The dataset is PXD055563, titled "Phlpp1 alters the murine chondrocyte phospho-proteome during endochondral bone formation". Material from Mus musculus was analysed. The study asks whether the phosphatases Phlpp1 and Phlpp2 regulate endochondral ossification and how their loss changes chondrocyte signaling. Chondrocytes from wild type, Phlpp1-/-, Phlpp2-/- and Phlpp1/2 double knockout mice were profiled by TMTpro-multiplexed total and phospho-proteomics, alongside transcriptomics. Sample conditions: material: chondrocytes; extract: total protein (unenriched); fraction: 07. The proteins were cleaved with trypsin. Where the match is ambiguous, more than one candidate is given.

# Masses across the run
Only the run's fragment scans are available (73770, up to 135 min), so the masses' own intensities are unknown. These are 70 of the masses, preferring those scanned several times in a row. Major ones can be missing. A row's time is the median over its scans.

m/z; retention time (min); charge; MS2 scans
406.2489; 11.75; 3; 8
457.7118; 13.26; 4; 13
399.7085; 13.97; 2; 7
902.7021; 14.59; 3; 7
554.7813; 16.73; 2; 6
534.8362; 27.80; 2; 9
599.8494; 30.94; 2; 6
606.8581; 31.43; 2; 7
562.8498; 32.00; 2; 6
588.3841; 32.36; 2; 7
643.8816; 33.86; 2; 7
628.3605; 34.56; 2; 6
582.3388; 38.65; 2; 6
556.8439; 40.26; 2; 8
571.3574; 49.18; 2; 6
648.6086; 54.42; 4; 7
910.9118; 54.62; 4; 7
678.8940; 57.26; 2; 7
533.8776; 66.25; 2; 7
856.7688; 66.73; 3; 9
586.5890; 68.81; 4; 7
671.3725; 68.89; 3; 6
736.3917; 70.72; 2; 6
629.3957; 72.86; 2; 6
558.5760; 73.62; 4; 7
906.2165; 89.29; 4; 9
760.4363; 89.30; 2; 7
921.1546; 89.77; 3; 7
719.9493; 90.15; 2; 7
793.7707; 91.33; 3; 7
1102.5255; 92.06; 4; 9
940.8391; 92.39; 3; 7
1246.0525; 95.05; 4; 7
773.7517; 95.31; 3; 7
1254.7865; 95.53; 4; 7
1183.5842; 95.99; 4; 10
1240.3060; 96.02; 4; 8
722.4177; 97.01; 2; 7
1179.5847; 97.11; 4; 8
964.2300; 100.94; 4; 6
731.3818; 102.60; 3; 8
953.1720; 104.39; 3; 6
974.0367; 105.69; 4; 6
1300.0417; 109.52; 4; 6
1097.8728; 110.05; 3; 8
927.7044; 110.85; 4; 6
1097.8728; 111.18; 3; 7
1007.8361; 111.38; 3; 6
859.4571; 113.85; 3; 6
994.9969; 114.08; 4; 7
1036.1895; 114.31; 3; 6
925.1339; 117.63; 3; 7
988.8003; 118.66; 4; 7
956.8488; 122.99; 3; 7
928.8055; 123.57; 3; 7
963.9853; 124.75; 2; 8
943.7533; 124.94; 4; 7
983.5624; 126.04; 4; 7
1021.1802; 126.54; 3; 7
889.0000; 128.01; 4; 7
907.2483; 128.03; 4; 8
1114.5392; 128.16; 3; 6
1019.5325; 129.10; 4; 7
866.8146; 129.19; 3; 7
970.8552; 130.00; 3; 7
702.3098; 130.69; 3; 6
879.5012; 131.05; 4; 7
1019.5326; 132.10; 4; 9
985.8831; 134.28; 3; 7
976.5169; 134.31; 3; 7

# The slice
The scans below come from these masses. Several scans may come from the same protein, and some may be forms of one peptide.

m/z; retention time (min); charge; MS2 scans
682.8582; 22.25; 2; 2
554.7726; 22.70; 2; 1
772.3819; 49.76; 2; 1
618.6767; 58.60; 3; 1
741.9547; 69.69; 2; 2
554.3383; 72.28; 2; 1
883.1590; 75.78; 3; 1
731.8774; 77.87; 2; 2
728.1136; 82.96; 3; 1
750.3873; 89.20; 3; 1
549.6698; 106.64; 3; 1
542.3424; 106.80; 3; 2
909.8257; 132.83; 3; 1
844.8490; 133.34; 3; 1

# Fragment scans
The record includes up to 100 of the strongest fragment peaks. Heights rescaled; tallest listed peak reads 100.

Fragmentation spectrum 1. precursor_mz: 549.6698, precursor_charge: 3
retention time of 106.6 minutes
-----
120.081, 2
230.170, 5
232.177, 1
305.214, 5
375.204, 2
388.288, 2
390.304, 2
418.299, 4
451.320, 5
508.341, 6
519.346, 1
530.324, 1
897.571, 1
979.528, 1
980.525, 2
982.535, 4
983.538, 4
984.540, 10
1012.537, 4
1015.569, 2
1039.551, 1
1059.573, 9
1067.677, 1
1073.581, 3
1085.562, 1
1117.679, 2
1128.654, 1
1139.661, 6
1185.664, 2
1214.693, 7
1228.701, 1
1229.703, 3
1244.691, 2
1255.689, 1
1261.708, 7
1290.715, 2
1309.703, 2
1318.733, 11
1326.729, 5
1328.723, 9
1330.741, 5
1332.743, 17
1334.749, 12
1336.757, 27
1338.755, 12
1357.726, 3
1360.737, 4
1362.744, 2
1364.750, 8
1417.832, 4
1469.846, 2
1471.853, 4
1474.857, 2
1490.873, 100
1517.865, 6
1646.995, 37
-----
Rank 1: (tmtpro)-LTLSALVDGK(tmtpro) plus a sodium ion in place of a proton (+21.982 Da), site not determined
How sure: 0.40
Not ruled out: none
Marked peaks: {"305.214": "whole tag", "390.304": "a1", "418.299": "b1", "451.320": "y1", "508.341": "y2", "519.346": "b2", "1015.569": "y7", "1128.654": "y8", "1139.661": "b8", "1229.703": "y9", "1646.995": "parent"}

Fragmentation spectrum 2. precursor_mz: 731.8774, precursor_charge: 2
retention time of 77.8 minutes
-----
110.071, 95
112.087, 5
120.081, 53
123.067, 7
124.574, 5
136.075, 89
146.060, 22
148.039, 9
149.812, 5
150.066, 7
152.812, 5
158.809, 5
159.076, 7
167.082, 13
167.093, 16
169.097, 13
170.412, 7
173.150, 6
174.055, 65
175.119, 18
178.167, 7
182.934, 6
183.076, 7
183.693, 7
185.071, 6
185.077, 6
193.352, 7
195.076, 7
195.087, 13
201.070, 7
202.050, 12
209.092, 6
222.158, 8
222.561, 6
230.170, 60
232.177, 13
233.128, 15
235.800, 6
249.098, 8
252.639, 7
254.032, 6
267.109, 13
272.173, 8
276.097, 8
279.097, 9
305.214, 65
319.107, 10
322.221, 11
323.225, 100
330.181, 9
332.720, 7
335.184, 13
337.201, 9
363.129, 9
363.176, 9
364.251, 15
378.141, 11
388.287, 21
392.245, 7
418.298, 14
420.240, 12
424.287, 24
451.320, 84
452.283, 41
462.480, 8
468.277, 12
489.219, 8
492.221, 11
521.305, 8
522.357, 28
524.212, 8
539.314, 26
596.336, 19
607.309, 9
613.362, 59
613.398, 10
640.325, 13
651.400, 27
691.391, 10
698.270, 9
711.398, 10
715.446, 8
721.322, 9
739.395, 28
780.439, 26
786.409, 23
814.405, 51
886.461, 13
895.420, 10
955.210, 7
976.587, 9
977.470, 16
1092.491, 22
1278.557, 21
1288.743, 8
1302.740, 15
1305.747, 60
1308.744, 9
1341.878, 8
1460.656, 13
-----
Rank 1: unassigned

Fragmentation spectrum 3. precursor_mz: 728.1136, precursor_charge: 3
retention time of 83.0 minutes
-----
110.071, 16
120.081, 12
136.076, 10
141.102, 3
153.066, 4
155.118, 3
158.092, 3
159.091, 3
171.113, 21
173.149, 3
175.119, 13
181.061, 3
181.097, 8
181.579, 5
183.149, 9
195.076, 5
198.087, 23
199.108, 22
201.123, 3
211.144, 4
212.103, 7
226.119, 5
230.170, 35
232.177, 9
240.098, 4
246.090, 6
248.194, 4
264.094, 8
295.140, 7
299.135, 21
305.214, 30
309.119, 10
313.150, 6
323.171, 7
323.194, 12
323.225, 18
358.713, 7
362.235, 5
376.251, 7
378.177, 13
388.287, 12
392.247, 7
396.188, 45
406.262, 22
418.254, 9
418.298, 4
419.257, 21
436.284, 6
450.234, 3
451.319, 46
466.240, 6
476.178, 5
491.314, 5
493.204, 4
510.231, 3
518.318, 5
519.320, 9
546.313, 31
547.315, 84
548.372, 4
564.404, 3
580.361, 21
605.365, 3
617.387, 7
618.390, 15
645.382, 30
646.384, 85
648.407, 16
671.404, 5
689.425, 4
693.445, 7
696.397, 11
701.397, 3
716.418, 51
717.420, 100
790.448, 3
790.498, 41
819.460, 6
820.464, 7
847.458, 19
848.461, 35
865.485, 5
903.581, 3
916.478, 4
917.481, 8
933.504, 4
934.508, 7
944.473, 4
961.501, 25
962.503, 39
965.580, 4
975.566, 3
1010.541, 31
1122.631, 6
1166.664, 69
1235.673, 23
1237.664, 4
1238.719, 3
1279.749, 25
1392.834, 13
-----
Rank 1: (tmtpro)-AK(tmtpro)ENDLLPLEK(tmtpro)
How sure: 0.99
Not ruled out: none
Marked peaks: {"305.214": "whole tag", "376.251": "b1", "451.319": "y1", "580.361": "y2", "693.445": "y3", "790.498": "y4", "903.581": "y5", "1166.664": "b5", "1279.749": "b6", "1392.834": "b7"}

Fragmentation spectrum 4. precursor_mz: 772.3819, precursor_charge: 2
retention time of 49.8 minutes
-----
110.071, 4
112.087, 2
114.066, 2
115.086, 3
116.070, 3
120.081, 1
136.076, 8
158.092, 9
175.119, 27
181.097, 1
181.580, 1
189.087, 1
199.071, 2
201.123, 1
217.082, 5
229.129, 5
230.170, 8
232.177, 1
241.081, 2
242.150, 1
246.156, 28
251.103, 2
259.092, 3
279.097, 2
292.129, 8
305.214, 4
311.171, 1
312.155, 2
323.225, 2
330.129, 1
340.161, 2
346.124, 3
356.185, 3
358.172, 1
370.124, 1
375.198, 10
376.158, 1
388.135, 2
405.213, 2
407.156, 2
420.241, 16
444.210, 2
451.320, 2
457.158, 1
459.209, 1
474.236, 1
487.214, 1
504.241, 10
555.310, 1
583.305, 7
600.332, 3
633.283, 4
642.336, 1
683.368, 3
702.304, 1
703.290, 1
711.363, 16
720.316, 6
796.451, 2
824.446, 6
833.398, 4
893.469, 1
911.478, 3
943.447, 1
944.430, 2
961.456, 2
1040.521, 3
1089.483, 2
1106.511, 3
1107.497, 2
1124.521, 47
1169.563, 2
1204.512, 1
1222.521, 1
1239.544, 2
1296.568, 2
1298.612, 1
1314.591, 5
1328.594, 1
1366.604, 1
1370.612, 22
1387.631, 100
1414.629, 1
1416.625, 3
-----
Rank 1: (tmtpro)-DYQLSEEEAR
How sure: 0.99
Not ruled out: none
Marked peaks: {"112.087": "Imm-R-NH3", "136.076": "Imm-Y", "158.092": "y1-NH3", "175.119": "y1", "189.087": "int. SE-CO", "199.071": "int. SE-H2O", "201.123": "int. LS", "217.082": "int. SE", "229.129": "y2-NH3", "241.081": "int. EE-H2O", "242.150": "int. QL", "246.156": "y2", "259.092": "int. EE", "292.129": "int. YQ", "305.214": "whole tag", "330.129": "int. EEA", "346.124": "int. SEE", "358.172": "y3-NH3", "370.124": "int. EEE-H2O", "375.198": "y3", "388.135": "int. EEE", "405.213": "int. YQL", "420.241": "b1", "459.209": "int. LSEE", "487.214": "y4-NH3", "504.241": "y4", "555.310": "a2", "583.305": "b2", "633.283": "y5", "683.368": "a3", "702.304": "y6-H2O", "703.290": "y6-NH3", "711.363": "b3", "720.316": "y6", "796.451": "a4", "824.446": "b4", "833.398": "y7", "893.469": "b5-H2O", "911.478": "b5", "943.447": "y8-H2O", "944.430": "y8-NH3", "961.456": "y8", "1040.521": "b6", "1106.511": "y9-H2O", "1107.497": "y9-NH3", "1124.521": "y9", "1169.563": "b7", "1298.612": "b8"}

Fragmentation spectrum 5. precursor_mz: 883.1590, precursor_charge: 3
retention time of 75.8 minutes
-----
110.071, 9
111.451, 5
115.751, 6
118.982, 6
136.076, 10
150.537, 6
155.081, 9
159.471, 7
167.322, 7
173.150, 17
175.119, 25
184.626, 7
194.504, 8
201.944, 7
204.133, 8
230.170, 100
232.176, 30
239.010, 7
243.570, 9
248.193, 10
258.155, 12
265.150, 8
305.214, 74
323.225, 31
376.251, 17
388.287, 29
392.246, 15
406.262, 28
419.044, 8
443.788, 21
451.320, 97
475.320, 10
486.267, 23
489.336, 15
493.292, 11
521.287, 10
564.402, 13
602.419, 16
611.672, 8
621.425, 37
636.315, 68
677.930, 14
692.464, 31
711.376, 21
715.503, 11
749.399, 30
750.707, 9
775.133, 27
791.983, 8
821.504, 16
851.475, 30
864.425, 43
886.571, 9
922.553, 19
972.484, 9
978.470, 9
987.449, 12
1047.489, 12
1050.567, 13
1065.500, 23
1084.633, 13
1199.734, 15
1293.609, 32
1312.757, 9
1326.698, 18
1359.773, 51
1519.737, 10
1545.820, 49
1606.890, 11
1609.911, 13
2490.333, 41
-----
Rank 1: (tmtpro)-SEDLDNSIDK(tmtpro)TEAGIK(tmtpro)
How sure: 0.99
Not ruled out: none
Marked peaks: {"305.214": "whole tag", "392.246": "b1", "451.320": "y1", "493.292": "a2", "521.287": "b2", "564.402": "y2", "621.425": "y3", "636.315": "b3", "677.930": "y7++", "692.464": "y4", "749.399": "b4", "791.983": "y9++", "821.504": "y5", "864.425": "b5", "922.553": "y6", "978.470": "b6", "1047.489": "b7-H2O", "1065.500": "b7", "1293.609": "b9"}

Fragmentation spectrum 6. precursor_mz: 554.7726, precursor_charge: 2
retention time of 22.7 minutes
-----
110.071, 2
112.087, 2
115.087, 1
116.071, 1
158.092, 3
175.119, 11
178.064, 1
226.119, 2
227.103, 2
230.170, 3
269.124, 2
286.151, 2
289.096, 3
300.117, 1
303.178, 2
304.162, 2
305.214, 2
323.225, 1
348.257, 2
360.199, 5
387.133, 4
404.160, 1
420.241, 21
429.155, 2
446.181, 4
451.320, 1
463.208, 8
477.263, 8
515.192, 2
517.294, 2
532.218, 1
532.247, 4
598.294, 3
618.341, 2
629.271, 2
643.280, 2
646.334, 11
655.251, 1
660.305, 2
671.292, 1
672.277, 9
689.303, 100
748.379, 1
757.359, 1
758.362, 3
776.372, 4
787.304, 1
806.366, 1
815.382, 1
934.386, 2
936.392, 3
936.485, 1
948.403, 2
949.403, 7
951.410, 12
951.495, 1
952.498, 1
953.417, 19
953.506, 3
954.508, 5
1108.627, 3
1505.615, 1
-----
Rank 1: (tmtpro)-N(deam)PEC(cam)GAR
How sure: 0.65
Not ruled out: (tmtpro)-N(deam)EPC(cam)GAR [0.10]
The peaks leave doubt about the order of one residue pair.
Marked peaks (first sequence): {"112.087": "Imm-R-NH3", "158.092": "y1-NH3", "175.119": "y1", "227.103": "int. PE", "286.151": "y3-NH3", "289.096": "int. C(cam)GA", "303.178": "y3", "305.214": "whole tag", "387.133": "int. PEC(cam)", "420.241": "b1", "446.181": "y4-NH3", "463.208": "y4", "515.192": "int. PEC(cam)GA", "517.294": "b2", "618.341": "a3", "646.334": "b3", "671.292": "y6-H2O", "672.277": "y6-NH3", "689.303": "y6", "806.366": "b4"}

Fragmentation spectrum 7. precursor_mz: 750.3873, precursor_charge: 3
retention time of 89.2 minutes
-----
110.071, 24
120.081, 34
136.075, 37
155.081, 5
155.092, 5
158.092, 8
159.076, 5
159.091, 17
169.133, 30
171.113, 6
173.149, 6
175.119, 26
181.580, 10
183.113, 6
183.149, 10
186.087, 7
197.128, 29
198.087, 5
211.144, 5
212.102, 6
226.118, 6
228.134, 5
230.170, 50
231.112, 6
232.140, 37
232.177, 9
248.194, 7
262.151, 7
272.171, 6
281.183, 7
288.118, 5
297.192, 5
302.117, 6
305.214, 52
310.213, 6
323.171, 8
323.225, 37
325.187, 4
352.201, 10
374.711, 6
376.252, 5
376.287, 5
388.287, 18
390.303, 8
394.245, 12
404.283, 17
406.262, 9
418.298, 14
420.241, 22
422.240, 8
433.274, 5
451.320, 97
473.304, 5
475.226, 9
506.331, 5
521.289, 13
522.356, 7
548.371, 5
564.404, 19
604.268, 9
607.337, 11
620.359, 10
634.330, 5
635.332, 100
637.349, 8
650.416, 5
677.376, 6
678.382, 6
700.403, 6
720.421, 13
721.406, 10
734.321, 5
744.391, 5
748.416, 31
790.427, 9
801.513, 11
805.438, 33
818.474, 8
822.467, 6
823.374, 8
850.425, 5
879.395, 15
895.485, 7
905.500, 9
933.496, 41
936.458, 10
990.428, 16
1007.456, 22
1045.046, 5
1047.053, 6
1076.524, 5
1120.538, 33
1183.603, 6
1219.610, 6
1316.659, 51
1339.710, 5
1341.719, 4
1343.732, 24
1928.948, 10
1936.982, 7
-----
Rank 1: (tmtpro)-DTNLGQPVIQQFEQDGR
How sure: 0.99
Not ruled out: none
Marked peaks: {"120.081": "Imm-F", "158.092": "y1-NH3", "175.119": "y1", "232.140": "y2", "305.214": "whole tag", "310.213": "int. PVI", "325.187": "int. QPV", "420.241": "b1", "475.226": "y4", "521.289": "b2", "604.268": "y5", "607.337": "a3", "635.332": "b3", "720.421": "a4", "744.391": "parent-H2O+++", "748.416": "b4", "805.438": "b5", "879.395": "y7", "905.500": "a6", "933.496": "b6", "990.428": "y8-NH3", "1007.456": "y8", "1120.538": "y9", "1219.610": "y10", "1316.659": "y11"}

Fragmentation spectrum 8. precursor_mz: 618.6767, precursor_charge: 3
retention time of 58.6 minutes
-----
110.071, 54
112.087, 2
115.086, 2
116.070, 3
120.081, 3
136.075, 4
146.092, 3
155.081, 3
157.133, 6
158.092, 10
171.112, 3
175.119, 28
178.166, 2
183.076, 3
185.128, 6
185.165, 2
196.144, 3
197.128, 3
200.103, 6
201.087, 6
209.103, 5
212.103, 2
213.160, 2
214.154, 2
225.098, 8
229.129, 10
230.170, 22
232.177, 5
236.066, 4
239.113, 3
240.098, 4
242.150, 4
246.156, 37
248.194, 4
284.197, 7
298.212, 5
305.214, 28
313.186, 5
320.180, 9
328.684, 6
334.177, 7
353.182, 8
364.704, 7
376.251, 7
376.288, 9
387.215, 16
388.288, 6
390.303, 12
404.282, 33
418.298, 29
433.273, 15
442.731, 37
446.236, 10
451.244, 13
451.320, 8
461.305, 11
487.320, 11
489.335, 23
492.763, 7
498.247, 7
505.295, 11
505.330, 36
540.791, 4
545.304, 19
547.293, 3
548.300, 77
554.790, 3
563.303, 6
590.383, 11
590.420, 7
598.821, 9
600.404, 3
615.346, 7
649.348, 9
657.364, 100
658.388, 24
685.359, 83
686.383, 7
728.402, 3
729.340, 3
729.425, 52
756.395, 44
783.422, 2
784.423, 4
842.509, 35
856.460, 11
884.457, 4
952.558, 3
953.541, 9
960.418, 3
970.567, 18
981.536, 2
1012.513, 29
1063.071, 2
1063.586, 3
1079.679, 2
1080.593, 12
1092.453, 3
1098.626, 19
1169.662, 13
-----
Rank 1: (tmtpro)-QDHAQQLAIVAEAR
How sure: 0.99
Not ruled out: none
Marked peaks: {"110.071": "Imm-H", "112.087": "Imm-R-NH3", "157.133": "int. LA-CO", "158.092": "y1-NH3", "171.112": "int. VA", "175.119": "y1", "183.076": "int. AE-H2O", "185.128": "int. LA", "185.165": "int. IV-CO", "200.103": "int. AQ", "201.087": "int. AE", "209.103": "int. HA", "213.160": "int. IV", "214.154": "int. QL-CO", "229.129": "y2-NH3", "242.150": "int. QL", "246.156": "y2", "284.197": "int. AIV", "298.212": "int. LAI", "305.214": "whole tag", "313.186": "int. QLA", "334.177": "b3-H2O++", "433.273": "b1", "442.731": "b5++", "446.236": "y4", "498.247": "b6-NH3++", "545.304": "y5", "548.300": "b2", "554.790": "b7-NH3++", "563.303": "b7++", "598.821": "b8++", "657.364": "a3", "658.388": "y6", "685.359": "b3", "728.402": "a4", "729.425": "y7", "756.395": "b4", "842.509": "y8", "856.460": "a5", "884.457": "b5", "952.558": "y9-H2O", "953.541": "y9-NH3", "970.567": "y9", "1012.513": "b6", "1098.626": "y10", "1169.662": "y11"}

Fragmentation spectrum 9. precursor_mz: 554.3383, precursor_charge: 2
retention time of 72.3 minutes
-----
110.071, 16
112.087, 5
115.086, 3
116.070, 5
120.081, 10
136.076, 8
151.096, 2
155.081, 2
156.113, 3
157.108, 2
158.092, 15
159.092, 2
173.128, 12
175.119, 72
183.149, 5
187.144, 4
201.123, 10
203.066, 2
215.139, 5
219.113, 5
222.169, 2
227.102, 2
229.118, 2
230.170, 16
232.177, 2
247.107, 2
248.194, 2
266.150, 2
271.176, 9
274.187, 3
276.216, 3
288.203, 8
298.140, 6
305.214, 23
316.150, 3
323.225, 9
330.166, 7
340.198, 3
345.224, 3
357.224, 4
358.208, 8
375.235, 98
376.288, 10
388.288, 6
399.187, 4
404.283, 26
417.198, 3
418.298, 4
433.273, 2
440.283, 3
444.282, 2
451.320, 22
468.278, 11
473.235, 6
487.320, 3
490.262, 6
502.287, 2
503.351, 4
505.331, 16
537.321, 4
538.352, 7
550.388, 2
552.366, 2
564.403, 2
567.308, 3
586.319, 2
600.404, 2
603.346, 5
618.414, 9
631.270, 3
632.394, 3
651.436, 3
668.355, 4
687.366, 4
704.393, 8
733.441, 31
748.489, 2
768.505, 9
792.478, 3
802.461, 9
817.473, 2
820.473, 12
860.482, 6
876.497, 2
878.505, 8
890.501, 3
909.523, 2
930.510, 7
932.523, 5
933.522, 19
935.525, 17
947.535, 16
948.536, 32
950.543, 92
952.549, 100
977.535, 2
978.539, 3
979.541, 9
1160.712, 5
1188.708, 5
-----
Rank 1: (tmtpro)-VTLDSLR
How sure: 0.99
Not ruled out: none
Marked peaks: {"112.087": "Imm-R-NH3", "157.108": "y1-H2O", "158.092": "y1-NH3", "175.119": "y1", "271.176": "y2-NH3", "288.203": "y2", "298.140": "int. LDS-H2O", "305.214": "whole tag", "316.150": "int. LDS", "330.166": "int. TLD", "357.224": "y3-H2O", "358.208": "y3-NH3", "375.235": "y3", "376.288": "a1", "404.283": "b1", "417.198": "int. TLDS", "473.235": "y4-NH3", "487.320": "b2-H2O", "490.262": "y4", "505.331": "b2", "586.319": "y5-NH3", "600.404": "b3-H2O", "603.346": "y5", "618.414": "b3", "687.366": "y6-NH3", "704.393": "y6", "733.441": "b4", "792.478": "a5", "802.461": "b5-H2O", "820.473": "b5"}

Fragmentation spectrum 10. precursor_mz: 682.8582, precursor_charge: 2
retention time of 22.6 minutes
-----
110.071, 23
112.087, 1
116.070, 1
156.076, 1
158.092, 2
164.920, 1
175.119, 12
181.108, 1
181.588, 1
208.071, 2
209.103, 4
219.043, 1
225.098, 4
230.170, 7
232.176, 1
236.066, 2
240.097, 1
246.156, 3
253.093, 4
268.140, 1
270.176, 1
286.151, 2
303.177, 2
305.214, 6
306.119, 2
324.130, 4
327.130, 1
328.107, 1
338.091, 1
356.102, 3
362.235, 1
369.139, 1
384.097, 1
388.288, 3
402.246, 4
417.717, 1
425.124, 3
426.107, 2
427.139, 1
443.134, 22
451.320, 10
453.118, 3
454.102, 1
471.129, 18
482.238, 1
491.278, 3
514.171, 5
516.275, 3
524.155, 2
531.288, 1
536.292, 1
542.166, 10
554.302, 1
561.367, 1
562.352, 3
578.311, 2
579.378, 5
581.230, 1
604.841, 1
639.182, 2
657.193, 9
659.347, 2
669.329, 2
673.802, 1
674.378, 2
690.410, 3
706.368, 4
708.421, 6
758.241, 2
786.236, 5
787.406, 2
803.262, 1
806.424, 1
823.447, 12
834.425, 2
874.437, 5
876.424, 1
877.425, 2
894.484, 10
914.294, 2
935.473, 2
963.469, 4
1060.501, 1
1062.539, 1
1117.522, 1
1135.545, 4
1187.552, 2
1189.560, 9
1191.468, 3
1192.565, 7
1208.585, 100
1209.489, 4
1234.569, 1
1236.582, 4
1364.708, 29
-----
Rank 1: (tmtpro)-GESQQEVQR
How sure: 0.90
Not ruled out: none
Marked peaks: {"112.087": "Imm-R-NH3", "158.092": "y1-NH3", "175.119": "y1", "286.151": "y2-NH3", "303.177": "y2", "305.214": "whole tag", "362.235": "b1", "402.246": "y3", "491.278": "b2", "531.288": "y4", "578.311": "b3", "659.347": "y5", "706.368": "b4", "787.406": "y6", "834.425": "b5", "874.437": "y7", "935.473": "a6", "963.469": "b6", "1062.539": "b7", "1364.708": "parent"}

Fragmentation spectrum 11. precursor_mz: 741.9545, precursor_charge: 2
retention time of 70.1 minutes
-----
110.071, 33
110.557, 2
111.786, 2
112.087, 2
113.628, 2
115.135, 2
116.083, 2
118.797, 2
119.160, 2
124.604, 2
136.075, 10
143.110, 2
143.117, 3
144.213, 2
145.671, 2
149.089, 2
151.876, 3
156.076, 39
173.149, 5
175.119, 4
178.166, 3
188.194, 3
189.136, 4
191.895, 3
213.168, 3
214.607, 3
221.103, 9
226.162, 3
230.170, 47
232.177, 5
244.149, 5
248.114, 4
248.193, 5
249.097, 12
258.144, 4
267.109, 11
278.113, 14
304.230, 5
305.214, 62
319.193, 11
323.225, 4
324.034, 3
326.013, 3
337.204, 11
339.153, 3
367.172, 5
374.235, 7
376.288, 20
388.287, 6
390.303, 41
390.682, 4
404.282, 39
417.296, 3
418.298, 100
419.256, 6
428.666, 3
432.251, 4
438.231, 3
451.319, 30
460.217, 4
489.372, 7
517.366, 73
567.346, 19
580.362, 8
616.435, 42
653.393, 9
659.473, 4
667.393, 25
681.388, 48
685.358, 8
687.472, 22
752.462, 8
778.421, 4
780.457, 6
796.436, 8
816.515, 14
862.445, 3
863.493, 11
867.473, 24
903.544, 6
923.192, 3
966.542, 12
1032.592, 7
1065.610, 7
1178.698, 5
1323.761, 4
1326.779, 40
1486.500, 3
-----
Rank 1: (tmtpro)-LVVAESEK(tmtpro)
How sure: 0.99
Not ruled out: none
Marked peaks: {"305.214": "whole tag", "390.303": "a1", "418.298": "b1", "451.319": "y1", "489.372": "a2", "517.366": "b2", "580.362": "y2", "616.435": "b3", "659.473": "a4", "667.393": "y3", "687.472": "b4", "778.421": "y4-H2O", "796.436": "y4", "816.515": "b5", "867.473": "y5", "903.544": "b6", "966.542": "y6", "1032.592": "b7", "1065.610": "y7"}

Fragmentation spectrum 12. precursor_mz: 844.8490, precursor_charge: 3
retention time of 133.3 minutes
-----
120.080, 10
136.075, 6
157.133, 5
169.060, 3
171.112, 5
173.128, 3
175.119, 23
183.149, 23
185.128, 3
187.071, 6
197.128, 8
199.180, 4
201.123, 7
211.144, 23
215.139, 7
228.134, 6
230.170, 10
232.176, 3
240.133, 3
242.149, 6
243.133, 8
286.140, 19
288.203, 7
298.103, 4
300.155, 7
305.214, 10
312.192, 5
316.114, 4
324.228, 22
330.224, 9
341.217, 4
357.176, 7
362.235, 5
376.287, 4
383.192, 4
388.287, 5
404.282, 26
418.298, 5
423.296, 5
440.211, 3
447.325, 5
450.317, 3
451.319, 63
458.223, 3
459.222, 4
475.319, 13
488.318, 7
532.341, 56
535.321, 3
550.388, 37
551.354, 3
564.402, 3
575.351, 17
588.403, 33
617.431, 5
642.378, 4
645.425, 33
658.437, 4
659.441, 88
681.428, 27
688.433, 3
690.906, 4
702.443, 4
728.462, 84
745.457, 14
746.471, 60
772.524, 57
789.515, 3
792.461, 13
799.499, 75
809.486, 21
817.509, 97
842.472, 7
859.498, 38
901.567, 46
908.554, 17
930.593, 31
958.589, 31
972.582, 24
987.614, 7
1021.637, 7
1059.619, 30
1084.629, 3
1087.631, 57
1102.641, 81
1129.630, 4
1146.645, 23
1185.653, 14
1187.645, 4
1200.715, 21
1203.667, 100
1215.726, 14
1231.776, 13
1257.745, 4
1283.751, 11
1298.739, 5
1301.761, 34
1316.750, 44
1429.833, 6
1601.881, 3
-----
Rank 1: (tmtpro)-GLLALEGELTPILVQMVK(tmtpro)
How sure: 0.99
Not ruled out: none
Marked peaks: {"298.103": "int. EGE-H2O", "300.155": "int. LEG", "305.214": "whole tag", "312.192": "int. LTP", "316.114": "int. EGE", "324.228": "int. PIL", "341.217": "y3++", "362.235": "b1", "423.296": "int. PILV", "447.325": "a2", "451.319": "y1", "475.319": "b2", "550.388": "y2", "551.354": "int. PILVQ", "588.403": "b3", "659.441": "b4", "681.428": "y3", "772.524": "b5", "792.461": "y4-NH3", "809.486": "y4", "901.567": "b6", "908.554": "y5", "958.589": "b7", "1021.637": "y6", "1087.631": "b8", "1200.715": "b9", "1231.776": "y8", "1283.751": "b10-H2O", "1301.761": "b10"}
Further peaks fit a co-eluting peptide: (tmtpro)-VQITAIGDILGSSINGLSSLIR (3+, m/z 844.50): y1 175.119, y2 288.203, y4 488.318, b2 532.341, y5 575.351, b3 645.425, y6 688.433, y7 745.457, b4 746.471, b5 817.509, y8 859.498, b6 930.593, y9 972.582, b7 987.614, y10 1059.619, b8 1102.641, y11 1146.645, y12 1203.667, b9 1215.726, y13 1316.750, y14 1429.833, y16 1601.881

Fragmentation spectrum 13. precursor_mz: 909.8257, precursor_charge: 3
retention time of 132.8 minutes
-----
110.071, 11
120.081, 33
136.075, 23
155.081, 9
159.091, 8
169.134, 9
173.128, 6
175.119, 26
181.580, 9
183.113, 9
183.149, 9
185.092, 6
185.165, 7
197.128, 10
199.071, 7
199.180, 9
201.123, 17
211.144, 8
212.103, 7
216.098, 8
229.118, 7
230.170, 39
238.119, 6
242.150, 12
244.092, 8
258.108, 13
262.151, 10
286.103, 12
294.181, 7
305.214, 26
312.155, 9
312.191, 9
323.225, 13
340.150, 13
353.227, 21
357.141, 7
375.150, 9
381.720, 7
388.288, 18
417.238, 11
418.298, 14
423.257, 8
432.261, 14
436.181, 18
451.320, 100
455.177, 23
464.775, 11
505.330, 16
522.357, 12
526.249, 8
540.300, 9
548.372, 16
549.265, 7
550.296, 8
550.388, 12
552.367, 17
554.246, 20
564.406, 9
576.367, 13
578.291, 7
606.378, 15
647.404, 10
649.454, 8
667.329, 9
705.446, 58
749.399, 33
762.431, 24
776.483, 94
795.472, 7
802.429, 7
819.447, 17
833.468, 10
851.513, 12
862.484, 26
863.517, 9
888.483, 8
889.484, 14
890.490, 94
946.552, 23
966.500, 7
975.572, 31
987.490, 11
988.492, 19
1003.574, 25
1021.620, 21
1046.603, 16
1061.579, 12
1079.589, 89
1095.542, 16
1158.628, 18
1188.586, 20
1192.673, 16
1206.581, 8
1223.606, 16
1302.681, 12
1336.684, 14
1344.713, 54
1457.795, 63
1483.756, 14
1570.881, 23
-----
Rank 1: (tmtpro)-SLAADAGLLQFLQEFSQQTISR
How sure: 0.98
Not ruled out: none
Marked peaks: {"120.081": "Imm-F", "175.119": "y1", "242.150": "int. AGL", "244.092": "int. DAG", "258.108": "int. AAD", "262.151": "y2", "305.214": "whole tag", "505.330": "b2", "548.372": "a3", "576.367": "b3", "647.404": "b4", "762.431": "b5", "833.468": "b6", "890.490": "b7", "966.500": "y8", "1003.574": "b8", "1095.542": "y9", "1206.581": "y10-NH3", "1223.606": "y10", "1336.684": "y11", "1483.756": "y12"}

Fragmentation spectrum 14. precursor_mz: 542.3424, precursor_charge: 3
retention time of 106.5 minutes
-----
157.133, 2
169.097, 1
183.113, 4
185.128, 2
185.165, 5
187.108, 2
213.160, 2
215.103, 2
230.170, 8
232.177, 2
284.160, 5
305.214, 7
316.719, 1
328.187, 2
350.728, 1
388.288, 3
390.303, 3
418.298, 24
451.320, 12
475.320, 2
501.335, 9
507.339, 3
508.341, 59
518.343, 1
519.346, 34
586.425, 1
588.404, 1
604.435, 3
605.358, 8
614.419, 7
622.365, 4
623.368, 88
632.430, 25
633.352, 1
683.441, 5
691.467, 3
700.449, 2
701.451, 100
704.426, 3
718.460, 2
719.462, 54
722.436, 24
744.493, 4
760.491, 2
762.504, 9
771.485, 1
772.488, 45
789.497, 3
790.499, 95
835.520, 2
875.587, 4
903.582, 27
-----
Rank 1: (tmtpro)-LTLSALVDGK(tmtpro)
How sure: 0.99
Not ruled out: none
Marked peaks: {"157.133": "int. AL-CO", "185.128": "int. AL", "185.165": "int. LV-CO", "187.108": "int. VD-CO", "213.160": "int. LV", "215.103": "int. VD", "305.214": "whole tag", "328.187": "int. LVD", "390.303": "a1", "418.298": "b1", "451.320": "y1", "501.335": "b2-H2O", "508.341": "y2", "519.346": "b2", "604.435": "a3", "605.358": "y3-H2O", "614.419": "b3-H2O", "623.368": "y3", "632.430": "b3", "691.467": "a4", "701.451": "b4-H2O", "704.426": "y4-H2O", "719.462": "b4", "722.436": "y4", "762.504": "a5", "772.488": "b5-H2O", "790.499": "b5", "835.520": "y5", "875.587": "a6", "903.582": "b6"}

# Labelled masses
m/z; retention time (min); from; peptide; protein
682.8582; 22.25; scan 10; (tmtpro)-GESQQEVQR; Numa1
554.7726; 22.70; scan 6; (tmtpro)-N(deam)PEC(cam)GAR (uncertain); -
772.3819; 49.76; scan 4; (tmtpro)-DYQLSEEEAR; Sfswap
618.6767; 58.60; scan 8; (tmtpro)-QDHAQQLAIVAEAR; Numa1
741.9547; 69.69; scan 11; (tmtpro)-LVVAESEK(tmtpro); Numa1
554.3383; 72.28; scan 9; (tmtpro)-VTLDSLR; Itga1
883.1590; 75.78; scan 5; (tmtpro)-SEDLDNSIDK(tmtpro)TEAGIK(tmtpro); Smc3
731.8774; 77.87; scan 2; not assigned; -
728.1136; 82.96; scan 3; (tmtpro)-AK(tmtpro)ENDLLPLEK(tmtpro); Sfswap
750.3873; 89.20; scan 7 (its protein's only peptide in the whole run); (tmtpro)-DTNLGQPVIQQFEQDGR; F3 (rests on one peptide)
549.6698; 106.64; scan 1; (tmtpro)-LTLSALVDGK(tmtpro) with a sodium ion in place of a proton (+21.982 Da); the site is not settled (only a guess); Vdac2, if the peptide is right
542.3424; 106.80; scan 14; (tmtpro)-LTLSALVDGK(tmtpro); Vdac2
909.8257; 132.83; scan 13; (tmtpro)-SLAADAGLLQFLQEFSQQTISR; Washc2
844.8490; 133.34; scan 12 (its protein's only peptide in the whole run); (tmtpro)-GLLALEGELTPILVQMVK(tmtpro); Ppip5k2 (or a close relative) (rests on one peptide)

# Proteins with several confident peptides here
- Scans 3 and 4: 2 peptides of Splicing factor, suppressor of white-apricot homolog (Sfswap, Q3USH5). These scans cover residues 96-105 and 582-592 of its 945 residues.
- Scans 8, 10 and 11: 3 peptides of Nuclear mitotic apparatus protein 1 (Numa1, E9Q7G0). These scans cover residues 573-586, 1250-1257 and 1562-1570 of its 2094 residues.